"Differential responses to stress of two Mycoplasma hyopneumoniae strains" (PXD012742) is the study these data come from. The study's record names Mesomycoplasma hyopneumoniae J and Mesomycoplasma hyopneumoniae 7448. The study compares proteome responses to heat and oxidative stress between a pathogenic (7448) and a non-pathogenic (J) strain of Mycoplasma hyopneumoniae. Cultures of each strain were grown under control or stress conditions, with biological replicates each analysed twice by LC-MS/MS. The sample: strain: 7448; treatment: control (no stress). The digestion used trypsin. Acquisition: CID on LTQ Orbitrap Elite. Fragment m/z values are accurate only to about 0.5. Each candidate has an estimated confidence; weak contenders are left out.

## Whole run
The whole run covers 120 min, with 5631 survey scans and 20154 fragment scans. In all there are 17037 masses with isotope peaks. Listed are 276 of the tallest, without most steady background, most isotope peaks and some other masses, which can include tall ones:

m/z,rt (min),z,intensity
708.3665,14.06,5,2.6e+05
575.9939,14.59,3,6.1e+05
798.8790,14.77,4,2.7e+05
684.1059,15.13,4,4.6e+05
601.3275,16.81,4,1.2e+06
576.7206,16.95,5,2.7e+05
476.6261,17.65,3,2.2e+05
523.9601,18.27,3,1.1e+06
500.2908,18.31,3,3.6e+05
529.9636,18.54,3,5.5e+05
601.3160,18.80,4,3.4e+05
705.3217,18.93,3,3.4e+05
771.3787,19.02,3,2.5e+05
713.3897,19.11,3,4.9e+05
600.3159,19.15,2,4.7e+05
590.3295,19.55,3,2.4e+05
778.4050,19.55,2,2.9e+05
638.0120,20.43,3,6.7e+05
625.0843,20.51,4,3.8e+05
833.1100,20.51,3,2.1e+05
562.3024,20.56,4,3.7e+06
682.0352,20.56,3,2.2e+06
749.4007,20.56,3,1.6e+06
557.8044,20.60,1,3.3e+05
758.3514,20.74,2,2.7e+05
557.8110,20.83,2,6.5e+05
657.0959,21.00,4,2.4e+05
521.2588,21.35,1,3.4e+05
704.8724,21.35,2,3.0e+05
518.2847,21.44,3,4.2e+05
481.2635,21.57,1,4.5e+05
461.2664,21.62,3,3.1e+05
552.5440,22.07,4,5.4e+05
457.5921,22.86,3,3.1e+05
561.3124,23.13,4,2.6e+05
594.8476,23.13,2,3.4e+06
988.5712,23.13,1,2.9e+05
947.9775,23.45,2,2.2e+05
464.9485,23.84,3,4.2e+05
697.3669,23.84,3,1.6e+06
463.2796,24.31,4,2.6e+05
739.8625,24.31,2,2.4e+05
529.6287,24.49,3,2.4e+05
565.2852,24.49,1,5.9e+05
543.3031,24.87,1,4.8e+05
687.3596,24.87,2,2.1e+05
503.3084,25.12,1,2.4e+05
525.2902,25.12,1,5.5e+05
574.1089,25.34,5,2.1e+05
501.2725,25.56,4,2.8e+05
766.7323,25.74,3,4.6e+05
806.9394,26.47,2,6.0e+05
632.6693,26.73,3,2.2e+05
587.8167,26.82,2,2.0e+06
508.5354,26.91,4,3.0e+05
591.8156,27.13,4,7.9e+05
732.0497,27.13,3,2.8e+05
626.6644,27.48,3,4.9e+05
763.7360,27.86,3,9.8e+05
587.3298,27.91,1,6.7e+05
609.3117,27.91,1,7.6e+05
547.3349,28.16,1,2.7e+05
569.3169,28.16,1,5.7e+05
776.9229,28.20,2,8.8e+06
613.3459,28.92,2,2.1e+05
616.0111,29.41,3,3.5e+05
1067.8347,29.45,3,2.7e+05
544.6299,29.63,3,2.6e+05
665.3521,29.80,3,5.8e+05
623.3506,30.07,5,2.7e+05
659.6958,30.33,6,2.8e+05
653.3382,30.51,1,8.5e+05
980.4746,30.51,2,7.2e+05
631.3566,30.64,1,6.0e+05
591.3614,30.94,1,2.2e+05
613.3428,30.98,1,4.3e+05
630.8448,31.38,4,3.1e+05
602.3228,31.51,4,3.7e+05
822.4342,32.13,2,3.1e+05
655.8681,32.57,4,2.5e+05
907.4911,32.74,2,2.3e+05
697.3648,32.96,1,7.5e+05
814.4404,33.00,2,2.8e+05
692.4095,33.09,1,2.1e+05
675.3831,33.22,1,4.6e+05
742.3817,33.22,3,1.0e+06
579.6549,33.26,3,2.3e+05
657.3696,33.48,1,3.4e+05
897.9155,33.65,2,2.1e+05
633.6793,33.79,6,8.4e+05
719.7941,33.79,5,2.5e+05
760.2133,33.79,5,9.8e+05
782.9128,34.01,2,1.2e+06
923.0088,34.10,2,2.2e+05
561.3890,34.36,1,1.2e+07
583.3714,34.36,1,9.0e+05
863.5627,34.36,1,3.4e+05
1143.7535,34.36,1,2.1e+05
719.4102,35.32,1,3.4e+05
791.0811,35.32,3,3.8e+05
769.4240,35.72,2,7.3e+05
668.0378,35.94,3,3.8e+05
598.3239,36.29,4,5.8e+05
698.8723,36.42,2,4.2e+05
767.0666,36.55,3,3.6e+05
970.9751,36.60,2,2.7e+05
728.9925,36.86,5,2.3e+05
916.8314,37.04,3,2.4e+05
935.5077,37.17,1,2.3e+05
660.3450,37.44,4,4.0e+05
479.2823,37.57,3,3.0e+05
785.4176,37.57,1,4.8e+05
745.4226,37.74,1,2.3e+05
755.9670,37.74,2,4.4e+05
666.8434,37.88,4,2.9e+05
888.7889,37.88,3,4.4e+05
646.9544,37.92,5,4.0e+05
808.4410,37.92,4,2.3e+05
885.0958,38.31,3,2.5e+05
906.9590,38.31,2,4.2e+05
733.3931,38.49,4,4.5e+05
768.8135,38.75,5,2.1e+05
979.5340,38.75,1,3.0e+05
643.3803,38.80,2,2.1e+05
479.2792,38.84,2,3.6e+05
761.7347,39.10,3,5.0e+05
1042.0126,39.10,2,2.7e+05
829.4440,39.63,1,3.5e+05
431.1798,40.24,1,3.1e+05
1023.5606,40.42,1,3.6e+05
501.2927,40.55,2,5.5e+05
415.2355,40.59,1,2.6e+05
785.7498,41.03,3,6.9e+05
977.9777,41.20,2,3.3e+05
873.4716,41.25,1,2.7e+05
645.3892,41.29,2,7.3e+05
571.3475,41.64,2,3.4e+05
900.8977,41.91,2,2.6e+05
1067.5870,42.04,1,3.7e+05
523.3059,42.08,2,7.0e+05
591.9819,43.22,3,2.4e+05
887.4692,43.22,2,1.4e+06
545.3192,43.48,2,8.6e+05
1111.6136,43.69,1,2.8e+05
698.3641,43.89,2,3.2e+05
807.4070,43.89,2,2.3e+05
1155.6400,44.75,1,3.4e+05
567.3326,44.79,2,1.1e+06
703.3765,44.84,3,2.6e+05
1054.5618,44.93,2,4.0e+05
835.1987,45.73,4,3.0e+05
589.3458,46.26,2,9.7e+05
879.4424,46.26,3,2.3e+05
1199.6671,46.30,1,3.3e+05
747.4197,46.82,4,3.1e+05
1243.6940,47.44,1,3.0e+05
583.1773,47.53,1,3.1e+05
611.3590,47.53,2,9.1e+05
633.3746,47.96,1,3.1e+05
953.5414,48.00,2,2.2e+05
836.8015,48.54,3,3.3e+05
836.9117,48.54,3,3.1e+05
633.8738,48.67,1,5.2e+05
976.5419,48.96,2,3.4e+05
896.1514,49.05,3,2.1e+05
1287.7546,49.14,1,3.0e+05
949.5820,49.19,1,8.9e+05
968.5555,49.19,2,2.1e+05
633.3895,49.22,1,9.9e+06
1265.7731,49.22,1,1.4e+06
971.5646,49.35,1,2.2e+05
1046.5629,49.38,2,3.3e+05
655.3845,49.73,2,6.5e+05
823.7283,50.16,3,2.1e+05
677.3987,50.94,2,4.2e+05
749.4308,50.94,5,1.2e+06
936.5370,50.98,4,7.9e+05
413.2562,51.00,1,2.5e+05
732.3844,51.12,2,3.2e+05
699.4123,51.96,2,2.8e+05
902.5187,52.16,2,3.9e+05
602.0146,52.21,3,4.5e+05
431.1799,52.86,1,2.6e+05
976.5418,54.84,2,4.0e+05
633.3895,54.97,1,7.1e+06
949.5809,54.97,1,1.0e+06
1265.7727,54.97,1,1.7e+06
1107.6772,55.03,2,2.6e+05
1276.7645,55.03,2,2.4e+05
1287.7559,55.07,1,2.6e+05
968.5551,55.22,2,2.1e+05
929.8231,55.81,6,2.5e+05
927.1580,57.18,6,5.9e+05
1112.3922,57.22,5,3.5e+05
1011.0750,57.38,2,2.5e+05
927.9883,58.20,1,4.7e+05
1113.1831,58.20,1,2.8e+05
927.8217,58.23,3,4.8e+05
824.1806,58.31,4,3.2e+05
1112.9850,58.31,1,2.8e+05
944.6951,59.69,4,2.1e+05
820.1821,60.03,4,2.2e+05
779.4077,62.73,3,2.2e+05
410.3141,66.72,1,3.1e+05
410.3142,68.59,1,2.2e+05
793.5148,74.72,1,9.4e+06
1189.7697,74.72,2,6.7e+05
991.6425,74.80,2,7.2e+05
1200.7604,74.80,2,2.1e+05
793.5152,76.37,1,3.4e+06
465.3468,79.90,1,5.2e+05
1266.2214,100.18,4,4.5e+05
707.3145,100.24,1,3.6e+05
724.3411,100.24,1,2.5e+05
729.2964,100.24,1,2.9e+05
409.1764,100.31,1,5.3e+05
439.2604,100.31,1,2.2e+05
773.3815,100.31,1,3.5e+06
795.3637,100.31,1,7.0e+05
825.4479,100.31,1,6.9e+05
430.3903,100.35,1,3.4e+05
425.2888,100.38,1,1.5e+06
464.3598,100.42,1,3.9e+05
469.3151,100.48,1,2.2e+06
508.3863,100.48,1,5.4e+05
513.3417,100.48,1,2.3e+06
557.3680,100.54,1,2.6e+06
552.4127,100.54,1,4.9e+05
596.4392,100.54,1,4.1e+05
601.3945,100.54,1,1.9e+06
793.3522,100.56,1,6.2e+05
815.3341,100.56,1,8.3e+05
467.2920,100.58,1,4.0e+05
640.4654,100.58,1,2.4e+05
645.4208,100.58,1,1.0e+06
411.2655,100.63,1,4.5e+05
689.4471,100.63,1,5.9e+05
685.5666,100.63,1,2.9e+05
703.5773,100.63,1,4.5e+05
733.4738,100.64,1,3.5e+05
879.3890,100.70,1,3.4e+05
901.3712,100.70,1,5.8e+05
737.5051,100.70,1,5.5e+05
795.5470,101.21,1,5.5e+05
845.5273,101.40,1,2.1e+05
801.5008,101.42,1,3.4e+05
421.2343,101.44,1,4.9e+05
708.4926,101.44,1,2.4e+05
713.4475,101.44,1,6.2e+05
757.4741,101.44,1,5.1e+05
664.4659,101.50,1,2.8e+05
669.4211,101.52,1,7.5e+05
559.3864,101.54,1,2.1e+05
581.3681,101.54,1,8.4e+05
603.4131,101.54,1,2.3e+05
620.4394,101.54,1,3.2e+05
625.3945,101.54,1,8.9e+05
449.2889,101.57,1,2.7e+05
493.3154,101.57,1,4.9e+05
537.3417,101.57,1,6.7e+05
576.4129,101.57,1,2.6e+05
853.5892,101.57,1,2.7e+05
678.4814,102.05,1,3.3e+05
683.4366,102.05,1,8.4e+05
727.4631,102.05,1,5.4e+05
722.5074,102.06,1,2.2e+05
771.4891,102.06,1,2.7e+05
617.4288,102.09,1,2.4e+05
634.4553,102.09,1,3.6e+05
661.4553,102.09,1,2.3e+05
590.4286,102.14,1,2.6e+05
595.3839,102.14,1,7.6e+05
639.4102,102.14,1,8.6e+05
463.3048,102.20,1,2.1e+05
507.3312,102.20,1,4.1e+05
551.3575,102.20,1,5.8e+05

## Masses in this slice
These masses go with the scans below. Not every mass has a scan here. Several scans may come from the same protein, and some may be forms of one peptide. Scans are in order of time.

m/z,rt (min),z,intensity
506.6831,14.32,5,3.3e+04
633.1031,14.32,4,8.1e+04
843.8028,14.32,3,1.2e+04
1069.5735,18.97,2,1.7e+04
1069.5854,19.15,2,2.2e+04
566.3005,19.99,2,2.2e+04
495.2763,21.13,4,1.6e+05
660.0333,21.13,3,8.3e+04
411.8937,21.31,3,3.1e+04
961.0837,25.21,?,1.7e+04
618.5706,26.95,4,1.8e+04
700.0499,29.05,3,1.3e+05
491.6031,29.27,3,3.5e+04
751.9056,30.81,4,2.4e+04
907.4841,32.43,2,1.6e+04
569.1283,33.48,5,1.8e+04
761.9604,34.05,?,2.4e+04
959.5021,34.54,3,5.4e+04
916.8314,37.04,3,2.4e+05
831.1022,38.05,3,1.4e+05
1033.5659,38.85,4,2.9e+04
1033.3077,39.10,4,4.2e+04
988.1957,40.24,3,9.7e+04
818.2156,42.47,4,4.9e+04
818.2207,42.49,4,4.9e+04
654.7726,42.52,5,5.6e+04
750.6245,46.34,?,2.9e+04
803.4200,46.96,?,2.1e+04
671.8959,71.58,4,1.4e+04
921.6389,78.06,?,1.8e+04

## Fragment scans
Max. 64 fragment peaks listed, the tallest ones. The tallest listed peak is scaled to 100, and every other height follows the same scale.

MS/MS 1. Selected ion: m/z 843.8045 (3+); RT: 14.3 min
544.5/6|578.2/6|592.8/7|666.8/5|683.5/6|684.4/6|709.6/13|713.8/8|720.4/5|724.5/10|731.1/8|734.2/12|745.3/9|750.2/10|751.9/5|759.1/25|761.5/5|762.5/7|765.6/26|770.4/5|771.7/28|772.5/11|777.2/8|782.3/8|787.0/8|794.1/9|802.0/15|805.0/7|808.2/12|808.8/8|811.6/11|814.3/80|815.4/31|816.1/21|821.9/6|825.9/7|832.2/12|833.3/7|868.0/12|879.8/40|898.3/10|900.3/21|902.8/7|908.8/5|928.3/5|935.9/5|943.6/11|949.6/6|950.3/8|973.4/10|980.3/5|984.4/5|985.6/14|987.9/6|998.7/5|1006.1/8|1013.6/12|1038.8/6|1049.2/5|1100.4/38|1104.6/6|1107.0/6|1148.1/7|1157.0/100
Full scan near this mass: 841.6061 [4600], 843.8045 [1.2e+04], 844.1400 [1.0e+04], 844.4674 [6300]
Peptide: FARQKNTLKDSQVLKPNTEIQA
Estimated probability: 90%
Source protein: Small ribosomal subunit protein uS2 (rpsB, Q4A8V7)
Annotation: 900.3 [y8], 1013.6 [y9], 745.3 [b6], 709.6 [b12^2+], 759.1 [b13^2+], 879.8 [b15^2+], 1100.4 [b19^2+], 1157.0 [b20^2+], 814.3 [b21^3+]

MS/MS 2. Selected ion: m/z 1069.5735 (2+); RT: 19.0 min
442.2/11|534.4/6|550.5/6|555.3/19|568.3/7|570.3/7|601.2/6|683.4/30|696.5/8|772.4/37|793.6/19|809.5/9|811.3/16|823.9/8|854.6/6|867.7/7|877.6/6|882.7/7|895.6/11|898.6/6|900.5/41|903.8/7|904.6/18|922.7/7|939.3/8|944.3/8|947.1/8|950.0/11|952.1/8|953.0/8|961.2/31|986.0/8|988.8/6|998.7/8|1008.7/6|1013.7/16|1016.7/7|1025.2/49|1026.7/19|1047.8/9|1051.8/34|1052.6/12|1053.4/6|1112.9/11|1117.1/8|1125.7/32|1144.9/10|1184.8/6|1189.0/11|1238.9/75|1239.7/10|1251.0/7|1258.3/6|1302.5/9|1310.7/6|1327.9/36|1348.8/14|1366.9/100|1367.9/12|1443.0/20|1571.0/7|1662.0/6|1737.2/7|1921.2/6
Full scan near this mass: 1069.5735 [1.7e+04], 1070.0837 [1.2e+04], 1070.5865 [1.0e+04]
Relative to scan 1, the neutral mass is about 391.26 Da lighter. Shared peaks include that scan's y8 and y9. Moved by the same mass, divided by the ion's charge: scan 1's b19^2+ to 904.6 (b16^2+ here), b20^2+ to 961.2 (b17^2+ here).
Peptide: [-17.0265]-QKNTLKDSQVLKPNTEIQA
Estimated probability: 99%
Source protein: Small ribosomal subunit protein uS2 (rpsB, Q4A8V7)
Annotation: 772.4 [y7], 900.5 [y8], 1013.7 [y9], 1112.9 [y10], 1327.9 [y12], 1443.0 [y13], 1571.0 [y14], 950.0 [y17^2+], 568.3 [b5], 696.5 [b6], 811.3 [b7], 898.6 [b8], 1026.7 [b9], 1125.7 [b10], 1238.9 [b11], 1366.9 [b12], 904.6 [b16^2+], 1921.2 [b17], 961.2 [b17^2+], 1025.2 [b18^2+], 442.2 [y4-H2O], 882.7 [y8-H2O], 1310.7 [y12-NH3], 550.5 [b5-H2O], 793.6 [b7-H2O], 1008.7 [b9-H2O], 1348.8 [b12-H2O], 1662.0 [b15-NH3], 998.7 [a9], 1239.7 [b11 iso1], 1367.9 [b12 iso1]

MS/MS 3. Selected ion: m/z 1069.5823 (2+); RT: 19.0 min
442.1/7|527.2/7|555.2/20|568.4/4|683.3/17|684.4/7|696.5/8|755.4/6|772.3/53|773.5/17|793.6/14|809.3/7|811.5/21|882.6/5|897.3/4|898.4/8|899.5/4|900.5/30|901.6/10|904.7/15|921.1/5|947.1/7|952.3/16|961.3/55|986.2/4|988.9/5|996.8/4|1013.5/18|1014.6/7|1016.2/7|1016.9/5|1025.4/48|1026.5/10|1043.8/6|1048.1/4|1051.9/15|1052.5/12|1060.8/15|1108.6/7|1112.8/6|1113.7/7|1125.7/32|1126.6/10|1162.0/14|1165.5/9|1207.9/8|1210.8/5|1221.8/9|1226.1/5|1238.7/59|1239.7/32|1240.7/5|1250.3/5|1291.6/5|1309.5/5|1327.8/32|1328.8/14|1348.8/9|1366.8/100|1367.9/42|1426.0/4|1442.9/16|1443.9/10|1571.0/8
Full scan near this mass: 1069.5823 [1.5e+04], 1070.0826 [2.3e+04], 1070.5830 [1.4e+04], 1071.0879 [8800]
The same precursor as scan 2 and at about the same time. Shared peaks include that scan's b18^2+, y7, y8, y9, y10, y12, y13 and y14.
Peptide: [-17.0265]-QKNTLKDSQVLKPNTEIQA
Estimated probability: 99%
Source protein: Small ribosomal subunit protein uS2 (rpsB, Q4A8V7)
Annotation: 772.3 [y7], 900.5 [y8], 1013.5 [y9], 1112.8 [y10], 1327.8 [y12], 1442.9 [y13], 1571.0 [y14], 568.4 [b5], 696.5 [b6], 811.5 [b7], 898.4 [b8], 1125.7 [b10], 1238.7 [b11], 1366.8 [b12], 904.7 [b16^2+], 961.3 [b17^2+], 1025.4 [b18^2+], 442.1 [y4-H2O], 755.4 [y7-NH3], 882.6 [y8-H2O], 793.6 [b7-H2O], 1108.6 [b10-NH3], 1221.8 [b11-NH3], 1348.8 [b12-H2O], 1060.8 [p-H2O^2+], 773.5 [y7 iso1], 899.5 [b8 iso1], 901.6 [y8 iso1], 1014.6 [y9 iso1], 1126.6 [b10 iso1], 1239.7 [b11 iso1], 1328.8 [y12 iso1], 1367.9 [b12 iso1], 1443.9 [y13 iso1]

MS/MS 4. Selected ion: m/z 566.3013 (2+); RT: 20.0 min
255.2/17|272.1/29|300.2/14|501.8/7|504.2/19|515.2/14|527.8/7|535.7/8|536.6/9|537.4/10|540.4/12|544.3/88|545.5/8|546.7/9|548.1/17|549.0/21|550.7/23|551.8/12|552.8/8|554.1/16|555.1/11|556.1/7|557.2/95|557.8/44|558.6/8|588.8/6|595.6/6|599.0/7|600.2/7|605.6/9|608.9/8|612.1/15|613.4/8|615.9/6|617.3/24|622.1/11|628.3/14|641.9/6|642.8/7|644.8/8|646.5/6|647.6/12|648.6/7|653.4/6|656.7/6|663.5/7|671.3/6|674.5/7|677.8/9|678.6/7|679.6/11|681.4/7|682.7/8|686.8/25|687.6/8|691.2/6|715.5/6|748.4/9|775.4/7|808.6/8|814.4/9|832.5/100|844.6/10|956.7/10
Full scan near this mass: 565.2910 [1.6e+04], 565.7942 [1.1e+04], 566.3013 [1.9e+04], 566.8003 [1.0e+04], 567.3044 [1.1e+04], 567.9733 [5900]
Peptide: WLGGTLTNNR
Estimated probability: 90%
Source protein: Small ribosomal subunit protein uS2 (rpsB, Q4A8V7)
Annotation: 504.2 [y4], 617.3 [y5], 775.4 [y7], 832.5 [y8], 300.2 [b2], 515.2 [b5], 628.3 [b6], 814.4 [y8-H2O], 272.1 [a2 or y2-NH3], 557.2 [p-H2O^2+]

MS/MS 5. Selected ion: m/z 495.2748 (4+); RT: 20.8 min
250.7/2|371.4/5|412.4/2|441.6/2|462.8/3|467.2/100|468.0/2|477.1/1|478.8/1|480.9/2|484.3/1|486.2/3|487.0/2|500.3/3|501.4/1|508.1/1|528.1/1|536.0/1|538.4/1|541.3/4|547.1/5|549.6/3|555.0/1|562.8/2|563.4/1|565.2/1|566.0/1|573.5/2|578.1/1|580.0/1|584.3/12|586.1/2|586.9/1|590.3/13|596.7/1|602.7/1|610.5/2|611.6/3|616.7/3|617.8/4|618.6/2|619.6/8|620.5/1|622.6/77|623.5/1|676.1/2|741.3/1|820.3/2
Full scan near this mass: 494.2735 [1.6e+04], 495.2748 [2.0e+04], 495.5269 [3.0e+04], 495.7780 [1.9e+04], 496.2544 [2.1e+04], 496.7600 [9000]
Peptide: IPEGTFVHNIELKPGAGAK
Estimated probability: 99%
Source protein: Large ribosomal subunit protein uL2 (rplB, Q4A8H4)
Annotation: 500.3 [y6], 250.7 [y6^2+], 371.4 [y8^2+], 549.6 [y11^2+], 617.8 [y12^2+], 820.3 [y16^2+], 547.1 [y16^3+], 590.3 [y17^3+], 622.6 [y18^3+], 619.6 [b11^2+], 676.1 [b12^2+], 584.3 [y17-H2O^3+], 501.4 [y6 iso1]

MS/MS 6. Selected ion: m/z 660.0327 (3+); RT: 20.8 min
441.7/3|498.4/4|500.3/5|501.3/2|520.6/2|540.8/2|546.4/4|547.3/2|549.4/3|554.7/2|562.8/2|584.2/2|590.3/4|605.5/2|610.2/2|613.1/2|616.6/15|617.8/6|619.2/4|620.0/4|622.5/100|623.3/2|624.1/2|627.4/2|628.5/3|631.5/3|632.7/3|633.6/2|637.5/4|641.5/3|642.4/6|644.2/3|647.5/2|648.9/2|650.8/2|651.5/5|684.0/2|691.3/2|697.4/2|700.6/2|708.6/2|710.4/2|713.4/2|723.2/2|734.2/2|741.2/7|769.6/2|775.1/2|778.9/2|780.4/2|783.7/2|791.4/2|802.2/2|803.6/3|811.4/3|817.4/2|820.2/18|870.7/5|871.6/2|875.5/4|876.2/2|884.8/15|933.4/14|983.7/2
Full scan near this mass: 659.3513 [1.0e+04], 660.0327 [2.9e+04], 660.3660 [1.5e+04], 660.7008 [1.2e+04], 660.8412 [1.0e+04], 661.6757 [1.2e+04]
The same neutral mass as scan 5, in a different charge state and at about the same time. Shared peaks include scan 5's y6, y11^2+, y16^2+ and y18^3+.
Peptide: IPEGTFVHNIELKPGAGAK
Estimated probability: 99%
Source protein: Large ribosomal subunit protein uL2 (rplB, Q4A8H4)
Annotation: 500.3 [y6], 628.5 [y7], 870.7 [y9], 549.4 [y11^2+], 741.2 [y14^2+], 820.2 [y16^2+], 884.8 [y17^2+], 933.4 [y18^2+], 622.5 [y18^3+], 616.6 [y18-H2O^3+], 501.3 [y6 iso1], 871.6 [y9 iso1]

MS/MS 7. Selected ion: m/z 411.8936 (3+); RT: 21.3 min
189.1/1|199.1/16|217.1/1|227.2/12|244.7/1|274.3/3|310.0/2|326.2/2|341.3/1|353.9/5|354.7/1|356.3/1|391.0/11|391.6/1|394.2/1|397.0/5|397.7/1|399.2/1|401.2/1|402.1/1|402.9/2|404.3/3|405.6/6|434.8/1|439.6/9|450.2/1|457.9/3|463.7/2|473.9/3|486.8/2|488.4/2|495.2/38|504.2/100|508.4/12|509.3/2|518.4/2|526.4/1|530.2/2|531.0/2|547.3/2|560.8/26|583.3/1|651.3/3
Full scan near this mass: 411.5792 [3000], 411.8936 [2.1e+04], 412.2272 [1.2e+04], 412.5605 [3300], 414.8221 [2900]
Peptide: LLEAGVYFGHK
Estimated probability: 98%
Source protein: Small ribosomal subunit protein uS2 (rpsB, Q4A8V7)
Annotation: 651.3 [y5], 404.3 [y7^2+], 439.6 [y8^2+], 504.2 [y9^2+], 560.8 [y10^2+], 227.2 [b2], 495.2 [y9-H2O^2+], 199.1 [a2]

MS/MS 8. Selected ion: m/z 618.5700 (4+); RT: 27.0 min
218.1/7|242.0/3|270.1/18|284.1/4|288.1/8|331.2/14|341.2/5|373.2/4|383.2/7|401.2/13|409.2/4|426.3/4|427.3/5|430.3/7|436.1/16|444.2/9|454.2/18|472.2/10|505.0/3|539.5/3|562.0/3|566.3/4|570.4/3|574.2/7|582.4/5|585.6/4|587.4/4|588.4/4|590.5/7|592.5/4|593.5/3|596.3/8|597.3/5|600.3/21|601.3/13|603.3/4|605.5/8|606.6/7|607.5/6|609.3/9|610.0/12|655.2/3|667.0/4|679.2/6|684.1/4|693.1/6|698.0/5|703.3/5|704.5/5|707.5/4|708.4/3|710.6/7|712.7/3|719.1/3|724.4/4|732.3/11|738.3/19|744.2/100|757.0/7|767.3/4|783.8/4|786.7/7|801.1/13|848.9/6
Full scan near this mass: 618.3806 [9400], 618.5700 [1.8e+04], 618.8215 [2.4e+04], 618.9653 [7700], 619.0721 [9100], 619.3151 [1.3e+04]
Peptide: LKTMENLEKQAAENFQGYTKK
Estimated probability: 99%
Source protein: Small ribosomal subunit protein uS2 (rpsB, Q4A8V7)
Annotation: 539.5 [y4], 270.1 [y4^2+], 596.3 [y5], 724.4 [y6], 436.1 [y7^2+], 603.3 [b5], 801.1 [b14^2+], 744.2 [b13^2+ or y19^3+]

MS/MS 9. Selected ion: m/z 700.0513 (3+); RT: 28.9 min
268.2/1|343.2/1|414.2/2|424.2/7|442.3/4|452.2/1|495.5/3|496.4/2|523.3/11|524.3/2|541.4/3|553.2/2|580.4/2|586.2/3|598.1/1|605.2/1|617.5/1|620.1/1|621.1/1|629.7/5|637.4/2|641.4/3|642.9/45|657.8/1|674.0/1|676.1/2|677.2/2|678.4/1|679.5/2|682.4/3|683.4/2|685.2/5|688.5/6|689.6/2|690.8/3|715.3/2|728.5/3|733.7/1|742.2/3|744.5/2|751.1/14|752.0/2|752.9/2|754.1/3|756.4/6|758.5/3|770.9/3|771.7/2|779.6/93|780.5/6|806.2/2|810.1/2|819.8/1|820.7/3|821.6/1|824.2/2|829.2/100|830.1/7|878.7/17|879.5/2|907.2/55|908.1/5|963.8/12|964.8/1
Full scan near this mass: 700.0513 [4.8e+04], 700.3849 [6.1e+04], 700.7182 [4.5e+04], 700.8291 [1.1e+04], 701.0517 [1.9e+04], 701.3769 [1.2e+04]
Peptide: ATIGVVGNEENSLVNIGKAGR
Estimated probability: 90%
Source protein: Large ribosomal subunit protein uL2 (rplB, Q4A8H4)
Annotation: 751.1 [y14^2+], 779.6 [y15^2+], 829.2 [y16^2+], 878.7 [y17^2+], 907.2 [y18^2+], 963.8 [y19^2+], 442.3 [b5], 541.4 [b6], 424.2 [b5-H2O], 523.3 [b6-H2O], 642.9 [b13^2+ or y19^3+], 524.3 [b6-H2O iso1]

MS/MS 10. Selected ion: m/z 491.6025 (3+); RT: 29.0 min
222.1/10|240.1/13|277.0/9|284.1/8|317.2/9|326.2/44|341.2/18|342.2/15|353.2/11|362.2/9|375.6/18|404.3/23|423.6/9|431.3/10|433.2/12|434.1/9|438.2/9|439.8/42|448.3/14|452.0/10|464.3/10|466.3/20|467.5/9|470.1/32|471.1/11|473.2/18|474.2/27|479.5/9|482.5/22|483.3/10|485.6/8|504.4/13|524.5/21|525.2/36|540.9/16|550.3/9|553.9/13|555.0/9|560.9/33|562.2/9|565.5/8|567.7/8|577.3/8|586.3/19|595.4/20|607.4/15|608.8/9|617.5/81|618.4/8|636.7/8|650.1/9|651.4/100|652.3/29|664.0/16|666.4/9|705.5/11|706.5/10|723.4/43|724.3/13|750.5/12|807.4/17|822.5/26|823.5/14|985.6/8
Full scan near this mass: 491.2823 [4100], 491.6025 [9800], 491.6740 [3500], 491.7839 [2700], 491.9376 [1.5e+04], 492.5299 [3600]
Against scan 7, this peptide measures about 239.13 Da heavier. Recurring here: scan 7's y5, y7^2+, y8^2+, y9^2+ and y10^2+. Shifted by that mass: that scan's b2 to 466.3 (b4 here).
Peptide: [-17.0265]-QKLLEAGVYFGHK
Estimated probability: 99%
Source protein: Small ribosomal subunit protein uS2 (rpsB, Q4A8V7)
Annotation: 284.1 [y2], 341.2 [y3], 651.4 [y5], 326.2 [y5^2+], 750.5 [y6], 807.4 [y7], 404.3 [y7^2+], 439.8 [y8^2+], 504.4 [y9^2+], 560.9 [y10^2+], 617.5 [y11^2+], 240.1 [b2], 353.2 [b3], 466.3 [b4], 666.4 [b6], 723.4 [b7], 362.2 [b7^2+], 822.5 [b8], 985.6 [b9], 664.0 [b12^2+], 448.3 [b4-H2O], 595.4 [b5 or b11^2+], 652.3 [y5 iso1], 724.3 [b7 iso1], 823.5 [b8 iso1]

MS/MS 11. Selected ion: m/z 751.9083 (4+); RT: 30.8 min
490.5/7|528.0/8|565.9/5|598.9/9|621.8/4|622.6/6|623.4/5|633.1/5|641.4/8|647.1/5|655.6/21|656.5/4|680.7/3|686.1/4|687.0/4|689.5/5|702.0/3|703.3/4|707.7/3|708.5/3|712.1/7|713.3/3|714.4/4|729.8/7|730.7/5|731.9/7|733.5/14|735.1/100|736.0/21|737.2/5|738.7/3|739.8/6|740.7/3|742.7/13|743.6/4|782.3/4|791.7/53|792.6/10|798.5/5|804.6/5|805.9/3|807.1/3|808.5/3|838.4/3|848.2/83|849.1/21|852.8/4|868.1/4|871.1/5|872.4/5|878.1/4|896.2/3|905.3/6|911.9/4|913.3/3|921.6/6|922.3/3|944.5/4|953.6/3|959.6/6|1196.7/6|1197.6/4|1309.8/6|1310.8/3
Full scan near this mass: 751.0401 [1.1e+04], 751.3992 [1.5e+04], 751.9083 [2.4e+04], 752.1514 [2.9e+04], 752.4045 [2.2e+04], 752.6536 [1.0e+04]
Peptide: KLFAYQSDENIILPEDPEKELKQTR
Estimated probability: 90%
Source protein: Small ribosomal subunit protein uS2 (rpsB, Q4A8V7)
Annotation: 735.1 [y12^2+], 791.7 [y13^2+], 848.2 [y14^2+], 838.4 [b7], 1196.7 [b10], 598.9 [b10^2+], 655.6 [b11^2+], 733.5 [b6-H2O], 1197.6 [b10 iso1]

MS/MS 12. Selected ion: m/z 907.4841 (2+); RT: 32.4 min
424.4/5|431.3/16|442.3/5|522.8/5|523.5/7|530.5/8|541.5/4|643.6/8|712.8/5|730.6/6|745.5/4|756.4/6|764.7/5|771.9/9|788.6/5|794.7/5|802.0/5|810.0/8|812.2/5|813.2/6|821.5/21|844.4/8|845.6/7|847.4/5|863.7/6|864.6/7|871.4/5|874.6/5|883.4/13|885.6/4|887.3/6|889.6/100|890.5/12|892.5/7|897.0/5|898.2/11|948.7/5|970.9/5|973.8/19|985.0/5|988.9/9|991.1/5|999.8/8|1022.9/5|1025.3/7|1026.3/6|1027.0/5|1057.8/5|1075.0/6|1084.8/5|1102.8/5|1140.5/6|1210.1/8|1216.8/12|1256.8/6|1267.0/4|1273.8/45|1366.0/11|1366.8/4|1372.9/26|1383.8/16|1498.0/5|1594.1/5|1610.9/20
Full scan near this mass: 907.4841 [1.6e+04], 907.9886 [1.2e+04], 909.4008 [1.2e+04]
Relative to scan 9, this peptide measures about 284.18 Da lighter. The peaks in common include that scan's b5 and b6. Moved by the same mass, divided by the ion's charge: that scan's y19^2+ to 821.5 (y16^2+ here).
Peptide: ATIGVVGNEENSLVNIGK
Estimated probability: 99%
Source protein: Large ribosomal subunit protein uL2 (rplB, Q4A8H4)
Annotation: 431.3 [y4], 530.5 [y5], 643.6 [y6], 730.6 [y7], 973.8 [y9], 1102.8 [y10], 1216.8 [y11], 1273.8 [y12], 1372.9 [y13], 821.5 [y16^2+], 442.3 [b5], 541.5 [b6], 1383.8 [b14], 1498.0 [b15], 1610.9 [b16], 424.4 [b5-H2O], 523.5 [b6-H2O], 1366.0 [b14-H2O], 1594.1 [b16-NH3]

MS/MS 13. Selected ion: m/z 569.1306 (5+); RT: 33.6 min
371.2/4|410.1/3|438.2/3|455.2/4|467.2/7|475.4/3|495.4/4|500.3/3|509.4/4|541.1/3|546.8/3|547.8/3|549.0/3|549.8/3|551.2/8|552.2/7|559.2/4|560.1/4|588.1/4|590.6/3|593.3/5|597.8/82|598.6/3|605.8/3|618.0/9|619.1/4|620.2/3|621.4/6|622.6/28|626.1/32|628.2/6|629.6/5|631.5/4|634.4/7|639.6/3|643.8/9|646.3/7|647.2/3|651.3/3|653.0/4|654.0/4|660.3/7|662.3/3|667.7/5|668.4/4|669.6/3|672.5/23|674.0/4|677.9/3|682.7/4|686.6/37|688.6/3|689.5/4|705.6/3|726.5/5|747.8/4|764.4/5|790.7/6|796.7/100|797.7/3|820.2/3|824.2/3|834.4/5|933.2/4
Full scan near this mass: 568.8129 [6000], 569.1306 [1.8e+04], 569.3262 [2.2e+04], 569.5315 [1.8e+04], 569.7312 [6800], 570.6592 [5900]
Against scan 5, the neutral mass is about 863.55 Da heavier. The peaks in common include that scan's y6, y12^2+ and y18^3+.
Peptide: VGNALPLAKIPEGTFVHNIELKPGAGAK
Estimated probability: 99%
Source protein: Large ribosomal subunit protein uL2 (rplB, Q4A8H4)
Annotation: 500.3 [y6], 618.0 [y12^2+], 622.6 [y18^3+], 796.7 [y23^3+], 455.2 [b5], 672.5 [b14-H2O^2+]

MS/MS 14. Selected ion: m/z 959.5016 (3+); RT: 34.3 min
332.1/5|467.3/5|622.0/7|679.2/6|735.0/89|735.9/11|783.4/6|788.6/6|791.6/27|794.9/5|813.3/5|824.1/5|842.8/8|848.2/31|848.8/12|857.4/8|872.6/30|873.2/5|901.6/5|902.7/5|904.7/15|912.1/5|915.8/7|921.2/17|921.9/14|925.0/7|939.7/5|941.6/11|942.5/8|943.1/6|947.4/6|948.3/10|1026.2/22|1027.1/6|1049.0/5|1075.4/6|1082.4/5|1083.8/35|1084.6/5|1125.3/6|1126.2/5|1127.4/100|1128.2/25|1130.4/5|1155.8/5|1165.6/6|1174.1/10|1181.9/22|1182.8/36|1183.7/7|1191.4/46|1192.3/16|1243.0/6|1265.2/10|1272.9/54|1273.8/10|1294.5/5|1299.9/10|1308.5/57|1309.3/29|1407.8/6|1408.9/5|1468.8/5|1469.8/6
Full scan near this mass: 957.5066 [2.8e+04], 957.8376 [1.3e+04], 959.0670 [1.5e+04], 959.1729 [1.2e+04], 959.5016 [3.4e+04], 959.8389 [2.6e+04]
Peptide: LFAYQSDENIILPEDPEKELKQTR
Estimated probability: 99%
Source protein: Small ribosomal subunit protein uS2 (rpsB, Q4A8V7)
Annotation: 902.7 [y7], 1469.8 [y12], 735.0 [y12^2+], 848.2 [y14^2+], 1083.8 [y18^2+], 1127.4 [y19^2+], 1191.4 [y20^2+], 1272.9 [y21^2+], 1308.5 [y22^2+], 921.9 [y23^3+], 332.1 [b3], 1294.5 [b11], 1407.8 [b12], 1182.8 [y20-H2O^2+], 1299.9 [y22-H2O^2+], 1408.9 [b12 iso1]

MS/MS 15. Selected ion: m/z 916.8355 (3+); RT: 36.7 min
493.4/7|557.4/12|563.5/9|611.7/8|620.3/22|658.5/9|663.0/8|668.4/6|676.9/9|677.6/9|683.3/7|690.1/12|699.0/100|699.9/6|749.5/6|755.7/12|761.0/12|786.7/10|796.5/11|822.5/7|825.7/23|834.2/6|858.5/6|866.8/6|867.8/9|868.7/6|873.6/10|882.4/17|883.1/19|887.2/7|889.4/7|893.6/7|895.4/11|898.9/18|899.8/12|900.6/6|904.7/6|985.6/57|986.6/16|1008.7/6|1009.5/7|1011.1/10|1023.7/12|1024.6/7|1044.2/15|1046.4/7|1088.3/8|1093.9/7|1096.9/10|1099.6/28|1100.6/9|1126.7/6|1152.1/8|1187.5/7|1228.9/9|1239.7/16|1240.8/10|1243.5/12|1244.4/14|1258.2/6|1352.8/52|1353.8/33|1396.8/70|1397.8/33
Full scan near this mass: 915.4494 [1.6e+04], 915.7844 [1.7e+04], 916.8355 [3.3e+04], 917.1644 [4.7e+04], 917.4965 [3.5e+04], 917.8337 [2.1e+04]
Peptide: PKQSEILNISEIPAENPTETPIISK
Estimated probability: 90%
Source protein: Small ribosomal subunit protein uS2 (rpsB, Q4A8V7)
Annotation: 557.4 [y5], 658.5 [y6], 985.6 [y9], 493.4 [y9^2+], 1099.6 [y10], 1396.8 [y13], 699.0 [y13^2+], 755.7 [y14^2+], 683.3 [b6], 796.5 [b7], 1023.7 [b9], 1239.7 [b11], 620.3 [b11^2+], 1352.8 [b12], 676.9 [b12^2+], 761.0 [b14^2+], 825.7 [b15^2+], 882.4 [b16^2+], 1046.4 [b19^2+], 1096.9 [b20^2+], 1258.2 [b23^2+], 893.6 [b8-NH3], 873.6 [b16-H2O^2+], 986.6 [y9 iso1], 1100.6 [y10 iso1], 1240.8 [b11 iso1], 1353.8 [b12 iso1], 1397.8 [y13 iso1]

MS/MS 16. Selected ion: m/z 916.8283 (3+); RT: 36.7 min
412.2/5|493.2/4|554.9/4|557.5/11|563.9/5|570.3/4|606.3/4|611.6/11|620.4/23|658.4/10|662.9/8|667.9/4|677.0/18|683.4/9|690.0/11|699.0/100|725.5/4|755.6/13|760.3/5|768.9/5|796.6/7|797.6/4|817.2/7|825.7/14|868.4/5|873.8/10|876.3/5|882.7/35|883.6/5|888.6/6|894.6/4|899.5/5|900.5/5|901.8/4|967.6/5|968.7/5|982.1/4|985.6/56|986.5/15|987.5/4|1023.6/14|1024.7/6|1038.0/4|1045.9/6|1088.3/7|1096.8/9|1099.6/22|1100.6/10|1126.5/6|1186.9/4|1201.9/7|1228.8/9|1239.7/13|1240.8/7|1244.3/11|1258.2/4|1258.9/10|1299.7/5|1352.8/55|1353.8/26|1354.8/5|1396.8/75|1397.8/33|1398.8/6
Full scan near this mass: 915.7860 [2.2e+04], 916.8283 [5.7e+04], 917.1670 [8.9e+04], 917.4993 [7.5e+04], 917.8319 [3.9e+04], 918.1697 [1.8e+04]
Same precursor as scan 15 and at about the same time. Recurring here: that scan's b23^2+, y5, y6, y9, y10, y13, y13^2+ and y14^2+.
Peptide: PKQSEILNISEIPAENPTETPIISK
Estimated probability: 99%
Source protein: Small ribosomal subunit protein uS2 (rpsB, Q4A8V7)
Annotation: 557.5 [y5], 658.4 [y6], 888.6 [y8], 985.6 [y9], 1099.6 [y10], 1228.8 [y11], 1299.7 [y12], 1396.8 [y13], 699.0 [y13^2+], 755.6 [y14^2+], 570.3 [b5], 683.4 [b6], 796.6 [b7], 1023.6 [b9], 1239.7 [b11], 620.4 [b11^2+], 1352.8 [b12], 677.0 [b12^2+], 725.5 [b13^2+], 825.7 [b15^2+], 882.7 [b16^2+], 1096.8 [b20^2+], 1201.9 [b22^2+], 1258.2 [b23^2+], 967.6 [y9-H2O], 690.0 [y13-H2O^2+], 667.9 [b12-H2O^2+], 873.8 [b16-H2O^2+ or b16-NH3^2+], 797.6 [b7 iso1], 986.5 [y9 iso1], 1024.7 [b9 iso1], 1100.6 [y10 iso1], 1240.8 [b11 iso1], 1353.8 [b12 iso1], 1397.8 [y13 iso1]

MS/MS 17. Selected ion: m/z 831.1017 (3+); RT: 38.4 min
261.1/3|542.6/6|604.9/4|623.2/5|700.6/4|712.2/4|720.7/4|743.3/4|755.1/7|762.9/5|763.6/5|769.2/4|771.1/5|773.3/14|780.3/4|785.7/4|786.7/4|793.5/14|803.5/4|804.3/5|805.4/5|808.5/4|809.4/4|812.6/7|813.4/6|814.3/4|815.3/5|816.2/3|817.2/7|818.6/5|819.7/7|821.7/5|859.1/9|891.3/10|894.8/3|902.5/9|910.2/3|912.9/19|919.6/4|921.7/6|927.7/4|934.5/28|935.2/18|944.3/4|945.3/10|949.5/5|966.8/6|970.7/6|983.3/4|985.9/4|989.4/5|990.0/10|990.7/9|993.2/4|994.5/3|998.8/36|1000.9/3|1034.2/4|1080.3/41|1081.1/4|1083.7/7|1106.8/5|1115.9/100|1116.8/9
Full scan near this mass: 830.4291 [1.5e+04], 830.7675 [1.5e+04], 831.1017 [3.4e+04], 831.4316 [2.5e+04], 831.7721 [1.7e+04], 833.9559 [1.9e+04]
Compared with scan 14, this peptide measures about 385.20 Da lighter. Moved by the same mass, divided by the ion's charge: that scan's y18^2+ to 891.3 (y15^2+ here), y19^2+ to 935.2 (y16^2+ here), y20^2+ to 998.8 (y17^2+ here), y21^2+ to 1080.3 (y18^2+ here), y22^2+ to 1115.9 (y19^2+ here).
Peptide: LFAYQSDENIILPEDPEKELK
Estimated probability: 99%
Source protein: Small ribosomal subunit protein uS2 (rpsB, Q4A8V7)
Annotation: 891.3 [y15^2+], 935.2 [y16^2+], 998.8 [y17^2+], 1080.3 [y18^2+], 1115.9 [y19^2+], 793.5 [y20^3+], 261.1 [b2], 623.2 [b5], 990.0 [y17-H2O^2+]

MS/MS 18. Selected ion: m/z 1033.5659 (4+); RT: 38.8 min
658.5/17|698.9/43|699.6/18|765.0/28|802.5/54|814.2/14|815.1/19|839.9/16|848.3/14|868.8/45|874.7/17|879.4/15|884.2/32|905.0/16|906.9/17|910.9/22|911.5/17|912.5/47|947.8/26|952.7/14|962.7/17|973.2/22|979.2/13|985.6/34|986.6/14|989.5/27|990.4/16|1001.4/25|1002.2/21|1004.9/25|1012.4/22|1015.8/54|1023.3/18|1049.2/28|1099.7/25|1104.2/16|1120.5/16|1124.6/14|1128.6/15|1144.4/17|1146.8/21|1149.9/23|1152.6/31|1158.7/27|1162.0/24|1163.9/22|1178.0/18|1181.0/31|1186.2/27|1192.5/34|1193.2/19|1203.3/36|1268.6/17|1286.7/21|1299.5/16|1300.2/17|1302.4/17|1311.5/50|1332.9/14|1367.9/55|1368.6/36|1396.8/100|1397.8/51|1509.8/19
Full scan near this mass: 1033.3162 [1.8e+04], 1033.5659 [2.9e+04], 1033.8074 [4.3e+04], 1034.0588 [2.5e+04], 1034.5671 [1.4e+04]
Peptide: EKLVTQQVQNVDPKQSEILNISEIPAENPTETPIISK isolated at M+1
Estimated probability: 50%
Lower-ranked matches: EKLVTQQVQN[+0.9840]VDPKQSEILNISEIPAENPTETPIISK (20%); EKLVTQQVQ[+0.9840]NVDPKQSEILNISEIPAENPTETPIISK (5%); EKLVTQQ[+0.9840]VQNVDPKQSEILNISEIPAENPTETPIISK (5%)
The extra dalton could be deamidation or an isotope peak.
Source protein: Small ribosomal subunit protein uS2 (rpsB, Q4A8V7), if the peptide is right
Annotation (top candidate): 658.5 [y6], 985.6 [y9], 1099.7 [y10], 1396.8 [y13], 698.9 [y13^2+], 1509.8 [y14], 699.6 [b6], 868.8 [b15^2+], 1146.8 [b20^2+], 765.0 [b20^3+], 1203.3 [b21^2+], 802.5 [b21^3+], 1311.5 [b23^2+], 874.7 [b23^3+], 1367.9 [b24^2+], 1302.4 [b23-H2O^2+], 912.5 [b24^3+ or b16^2+], 986.6 [y9 iso1], 1397.8 [y13 iso1]

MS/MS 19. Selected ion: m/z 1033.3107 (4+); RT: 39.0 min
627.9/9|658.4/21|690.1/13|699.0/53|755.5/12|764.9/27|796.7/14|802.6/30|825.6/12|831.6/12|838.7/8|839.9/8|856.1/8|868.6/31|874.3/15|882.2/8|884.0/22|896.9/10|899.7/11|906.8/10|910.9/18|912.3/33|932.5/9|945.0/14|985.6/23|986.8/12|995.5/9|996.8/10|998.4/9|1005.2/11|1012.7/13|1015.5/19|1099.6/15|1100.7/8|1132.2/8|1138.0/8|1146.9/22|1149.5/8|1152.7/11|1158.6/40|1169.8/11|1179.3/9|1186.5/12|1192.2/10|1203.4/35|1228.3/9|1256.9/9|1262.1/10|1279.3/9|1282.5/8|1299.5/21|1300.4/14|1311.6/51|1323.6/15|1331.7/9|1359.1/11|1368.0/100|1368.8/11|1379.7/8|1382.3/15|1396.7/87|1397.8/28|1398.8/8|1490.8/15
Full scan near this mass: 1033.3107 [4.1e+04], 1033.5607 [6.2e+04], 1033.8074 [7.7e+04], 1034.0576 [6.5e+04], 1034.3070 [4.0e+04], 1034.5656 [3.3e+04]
Compared with scan 15, this peptide measures about 1381.73 Da heavier. The peaks in common include that scan's y6, y9, y10, y13, y13^2+ and y14^2+. Shifted by that mass, divided by the ion's charge: scan 15's b11^2+ to 1311.6 (b23^2+ here), b12^2+ to 1368.0 (b24^2+ here).
Peptide: EKLVTQQVQNVDPKQSEILNISEIPAENPTETPIISK
Estimated probability: 90%
Source protein: Small ribosomal subunit protein uS2 (rpsB, Q4A8V7)
Annotation: 658.4 [y6], 985.6 [y9], 1099.6 [y10], 1299.5 [y12], 1396.7 [y13], 699.0 [y13^2+], 755.5 [y14^2+], 868.6 [b15^2+], 1146.9 [b20^2+], 764.9 [b20^3+], 1203.4 [b21^2+], 802.6 [b21^3+], 1311.6 [b23^2+], 1368.0 [b24^2+], 1158.6 [b31^3+], 1192.2 [b32^3+], 1282.5 [y12-NH3], 1379.7 [y13-NH3], 912.3 [b24^3+ or b16^2+], 1262.1 [y23^2+ or b34^3+], 986.8 [y9 iso1], 1100.7 [y10 iso1], 1300.4 [y12 iso1], 1397.8 [y13 iso1]

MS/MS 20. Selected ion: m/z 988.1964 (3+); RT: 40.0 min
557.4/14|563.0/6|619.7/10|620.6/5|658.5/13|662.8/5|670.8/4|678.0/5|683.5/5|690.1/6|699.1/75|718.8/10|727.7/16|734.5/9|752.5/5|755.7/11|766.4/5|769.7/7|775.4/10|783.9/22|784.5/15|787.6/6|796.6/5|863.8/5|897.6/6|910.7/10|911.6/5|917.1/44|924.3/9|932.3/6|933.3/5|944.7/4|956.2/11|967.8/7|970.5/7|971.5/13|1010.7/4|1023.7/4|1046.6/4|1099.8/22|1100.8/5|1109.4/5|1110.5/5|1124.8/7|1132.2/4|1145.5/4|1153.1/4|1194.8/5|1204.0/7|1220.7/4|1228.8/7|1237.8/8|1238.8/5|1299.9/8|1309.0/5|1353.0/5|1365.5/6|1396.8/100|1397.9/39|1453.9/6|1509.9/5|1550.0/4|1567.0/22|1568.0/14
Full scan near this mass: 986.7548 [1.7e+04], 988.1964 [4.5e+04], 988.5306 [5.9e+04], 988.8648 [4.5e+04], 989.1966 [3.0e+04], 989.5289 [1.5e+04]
Against scan 15, this peptide measures about 214.08 Da heavier. Recurring here: that scan's y5, y6, y10, y13, y13^2+ and y14^2+. Shifted by that mass, divided by the ion's charge: scan 15's b6 to 897.6 (b8 here), b7 to 1010.7 (b9 here), b9 to 1237.8 (b11 here), b11 to 1453.9 (b13 here), b11^2+ to 727.7 (b13^2+ here).
Peptide: VDPKQSEILNISEIPAENPTETPIISK
Estimated probability: 99%
Source protein: Small ribosomal subunit protein uS2 (rpsB, Q4A8V7)
Annotation: 557.4 [y5], 658.5 [y6], 787.6 [y7], 1099.8 [y10], 1228.8 [y11], 1396.8 [y13], 699.1 [y13^2+], 1509.9 [y14], 755.7 [y14^2+], 863.8 [y16^2+], 917.1 [y25^3+], 784.5 [b7], 897.6 [b8], 1010.7 [b9], 1124.8 [b10], 563.0 [b10^2+], 1237.8 [b11], 619.7 [b11^2+], 1453.9 [b13], 727.7 [b13^2+], 1567.0 [b14], 783.9 [b14^2+], 1153.1 [b21^2+], 1309.0 [b24^2+], 1365.5 [b25^2+], 775.4 [b14-H2O^2+ or b14-NH3^2+], 1299.9 [y12 or b24-H2O^2+], 1100.8 [y10 iso1], 1238.8 [b11 iso1], 1397.9 [y13 iso1], 1568.0 [b14 iso1]

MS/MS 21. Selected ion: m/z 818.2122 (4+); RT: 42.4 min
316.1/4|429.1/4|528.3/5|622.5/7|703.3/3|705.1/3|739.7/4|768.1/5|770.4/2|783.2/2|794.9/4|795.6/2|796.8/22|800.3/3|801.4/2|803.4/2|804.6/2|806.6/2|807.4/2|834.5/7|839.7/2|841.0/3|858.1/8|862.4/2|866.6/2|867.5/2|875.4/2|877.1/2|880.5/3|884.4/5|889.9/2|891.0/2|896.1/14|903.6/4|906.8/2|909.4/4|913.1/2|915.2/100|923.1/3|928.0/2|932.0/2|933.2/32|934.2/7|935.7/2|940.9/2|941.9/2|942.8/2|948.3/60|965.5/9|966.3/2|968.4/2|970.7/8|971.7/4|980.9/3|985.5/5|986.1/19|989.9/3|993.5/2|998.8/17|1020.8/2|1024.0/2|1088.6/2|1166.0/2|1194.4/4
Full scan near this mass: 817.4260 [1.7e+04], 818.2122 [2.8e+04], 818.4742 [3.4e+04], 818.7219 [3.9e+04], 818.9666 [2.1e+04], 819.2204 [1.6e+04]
Peptide: SDILVGNALPLAKIPEGTFVHNIELKPGAGAK
Estimated probability: 90%
Source protein: Large ribosomal subunit protein uL2 (rplB, Q4A8H4)
Annotation: 884.4 [y17^2+], 933.2 [y18^2+], 796.8 [y23^3+], 915.2 [y27^3+], 948.3 [y28^3+], 316.1 [b3], 429.1 [b4], 528.3 [b5], 770.4 [b8], 965.5 [y10-H2O]

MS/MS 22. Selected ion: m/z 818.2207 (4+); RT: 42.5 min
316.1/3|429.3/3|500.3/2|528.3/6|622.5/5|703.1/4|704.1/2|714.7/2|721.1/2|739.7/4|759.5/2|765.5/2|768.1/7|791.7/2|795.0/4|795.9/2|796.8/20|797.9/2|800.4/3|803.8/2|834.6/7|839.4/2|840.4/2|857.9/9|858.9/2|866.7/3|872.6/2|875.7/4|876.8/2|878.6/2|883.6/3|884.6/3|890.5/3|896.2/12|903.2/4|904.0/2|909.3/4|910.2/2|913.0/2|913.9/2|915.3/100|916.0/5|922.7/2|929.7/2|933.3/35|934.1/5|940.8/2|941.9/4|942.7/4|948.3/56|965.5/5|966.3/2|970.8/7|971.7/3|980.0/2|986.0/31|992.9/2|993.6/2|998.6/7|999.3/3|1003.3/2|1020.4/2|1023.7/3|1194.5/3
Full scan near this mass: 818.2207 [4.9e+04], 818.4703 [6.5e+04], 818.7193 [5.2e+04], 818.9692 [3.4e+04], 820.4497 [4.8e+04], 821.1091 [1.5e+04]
The same precursor as scan 21 and at about the same time. The peaks in common include that scan's b3, b4, b5, y18^2+, y23^3+, y27^3+ and y28^3+.
Peptide: SDILVGNALPLAKIPEGTFVHNIELKPGAGAK
Estimated probability: 90%
Source protein: Large ribosomal subunit protein uL2 (rplB, Q4A8H4)
Annotation: 500.3 [y6], 933.3 [y18^2+], 796.8 [y23^3+], 857.9 [y25^3+], 915.3 [y27^3+], 948.3 [y28^3+], 986.0 [y29^3+], 316.1 [b3], 429.3 [b4], 528.3 [b5], 883.6 [b9], 965.5 [y10-H2O]

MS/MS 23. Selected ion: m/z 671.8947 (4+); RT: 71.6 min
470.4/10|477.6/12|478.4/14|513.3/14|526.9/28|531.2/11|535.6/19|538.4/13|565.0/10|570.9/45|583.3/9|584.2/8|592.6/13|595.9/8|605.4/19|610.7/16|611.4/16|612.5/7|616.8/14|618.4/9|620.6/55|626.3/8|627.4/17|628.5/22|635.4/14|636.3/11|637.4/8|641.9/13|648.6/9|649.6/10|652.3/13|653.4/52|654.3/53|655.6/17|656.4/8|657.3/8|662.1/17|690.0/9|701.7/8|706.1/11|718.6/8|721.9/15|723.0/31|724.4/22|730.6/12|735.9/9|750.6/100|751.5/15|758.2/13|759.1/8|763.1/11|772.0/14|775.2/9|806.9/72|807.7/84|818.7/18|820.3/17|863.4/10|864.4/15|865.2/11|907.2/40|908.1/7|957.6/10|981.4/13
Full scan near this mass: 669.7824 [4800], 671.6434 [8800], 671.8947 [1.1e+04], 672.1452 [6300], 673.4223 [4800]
Peptide: GLKDVPLFSLIM[+15.9949]LVADPLKDAIAVK isolated at M+2
Estimated probability: 99%
Source protein: Small ribosomal subunit protein uS2 (rpsB, Q4A8V7)
Annotation: 570.9 [y11^2+], 620.6 [y12^2+], 750.6 [y14^2+], 806.9 [y15^2+], 907.2 [y17^2+], 654.3 [y18^3+], 513.3 [b5], 957.6 [b9], 772.0 [b14^2+], 807.7 [b15^2+]

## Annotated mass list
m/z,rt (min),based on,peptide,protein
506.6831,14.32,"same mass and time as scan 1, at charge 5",FARQKNTLKDSQVLKPNTEIQA,rpsB
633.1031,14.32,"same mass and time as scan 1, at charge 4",FARQKNTLKDSQVLKPNTEIQA,rpsB
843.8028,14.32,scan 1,FARQKNTLKDSQVLKPNTEIQA,rpsB
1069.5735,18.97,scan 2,[-17.0265]-QKNTLKDSQVLKPNTEIQA,rpsB
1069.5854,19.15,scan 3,[-17.0265]-QKNTLKDSQVLKPNTEIQA,rpsB
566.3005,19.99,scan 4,WLGGTLTNNR,rpsB
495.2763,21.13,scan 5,IPEGTFVHNIELKPGAGAK,rplB
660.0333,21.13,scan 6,IPEGTFVHNIELKPGAGAK,rplB
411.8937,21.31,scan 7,LLEAGVYFGHK,rpsB
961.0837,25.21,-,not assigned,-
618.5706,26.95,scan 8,LKTMENLEKQAAENFQGYTKK,rpsB
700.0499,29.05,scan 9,ATIGVVGNEENSLVNIGKAGR,rplB
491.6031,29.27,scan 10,[-17.0265]-QKLLEAGVYFGHK,rpsB
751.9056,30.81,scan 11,KLFAYQSDENIILPEDPEKELKQTR,rpsB
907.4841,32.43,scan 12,ATIGVVGNEENSLVNIGK,rplB
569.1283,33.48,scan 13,VGNALPLAKIPEGTFVHNIELKPGAGAK,rplB
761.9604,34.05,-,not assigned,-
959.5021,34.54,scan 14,LFAYQSDENIILPEDPEKELKQTR,rpsB
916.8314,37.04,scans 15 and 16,PKQSEILNISEIPAENPTETPIISK,rpsB
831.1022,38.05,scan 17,LFAYQSDENIILPEDPEKELK,rpsB
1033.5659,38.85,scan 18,EKLVTQQVQNVDPKQSEILNISEIPAENPTETPIISK isolated at M+1 (only a guess),"rpsB, if the peptide is right"
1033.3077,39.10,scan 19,EKLVTQQVQNVDPKQSEILNISEIPAENPTETPIISK,rpsB
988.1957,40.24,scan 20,VDPKQSEILNISEIPAENPTETPIISK,rpsB
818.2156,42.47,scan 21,SDILVGNALPLAKIPEGTFVHNIELKPGAGAK,rplB
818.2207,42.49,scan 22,SDILVGNALPLAKIPEGTFVHNIELKPGAGAK,rplB
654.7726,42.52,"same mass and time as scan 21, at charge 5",SDILVGNALPLAKIPEGTFVHNIELKPGAGAK,rplB
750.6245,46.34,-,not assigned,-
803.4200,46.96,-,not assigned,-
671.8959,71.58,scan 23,GLKDVPLFSLIM[+15.9949]LVADPLKDAIAVK isolated at M+2,rpsB
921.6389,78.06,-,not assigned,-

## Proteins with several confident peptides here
- Scans 1, 2, 3, 4, 7, 8, 10, 11, 14, 15, 16, 17, 19, 20 and 23: 13 peptides of Small ribosomal subunit protein uS2 (rpsB, Q4A8V7). These scans cover residues 2-51, 129-138, 144-164, 185-209, 264-288 and 297-318 of its 318 residues. Scan 18 may belong here too.
- Scans 5, 6, 9, 12, 13, 21 and 22: 5 peptides of Large ribosomal subunit protein uL2 (rplB, Q4A8H4). These scans cover residues 123-154 and 193-213 of its 282 residues.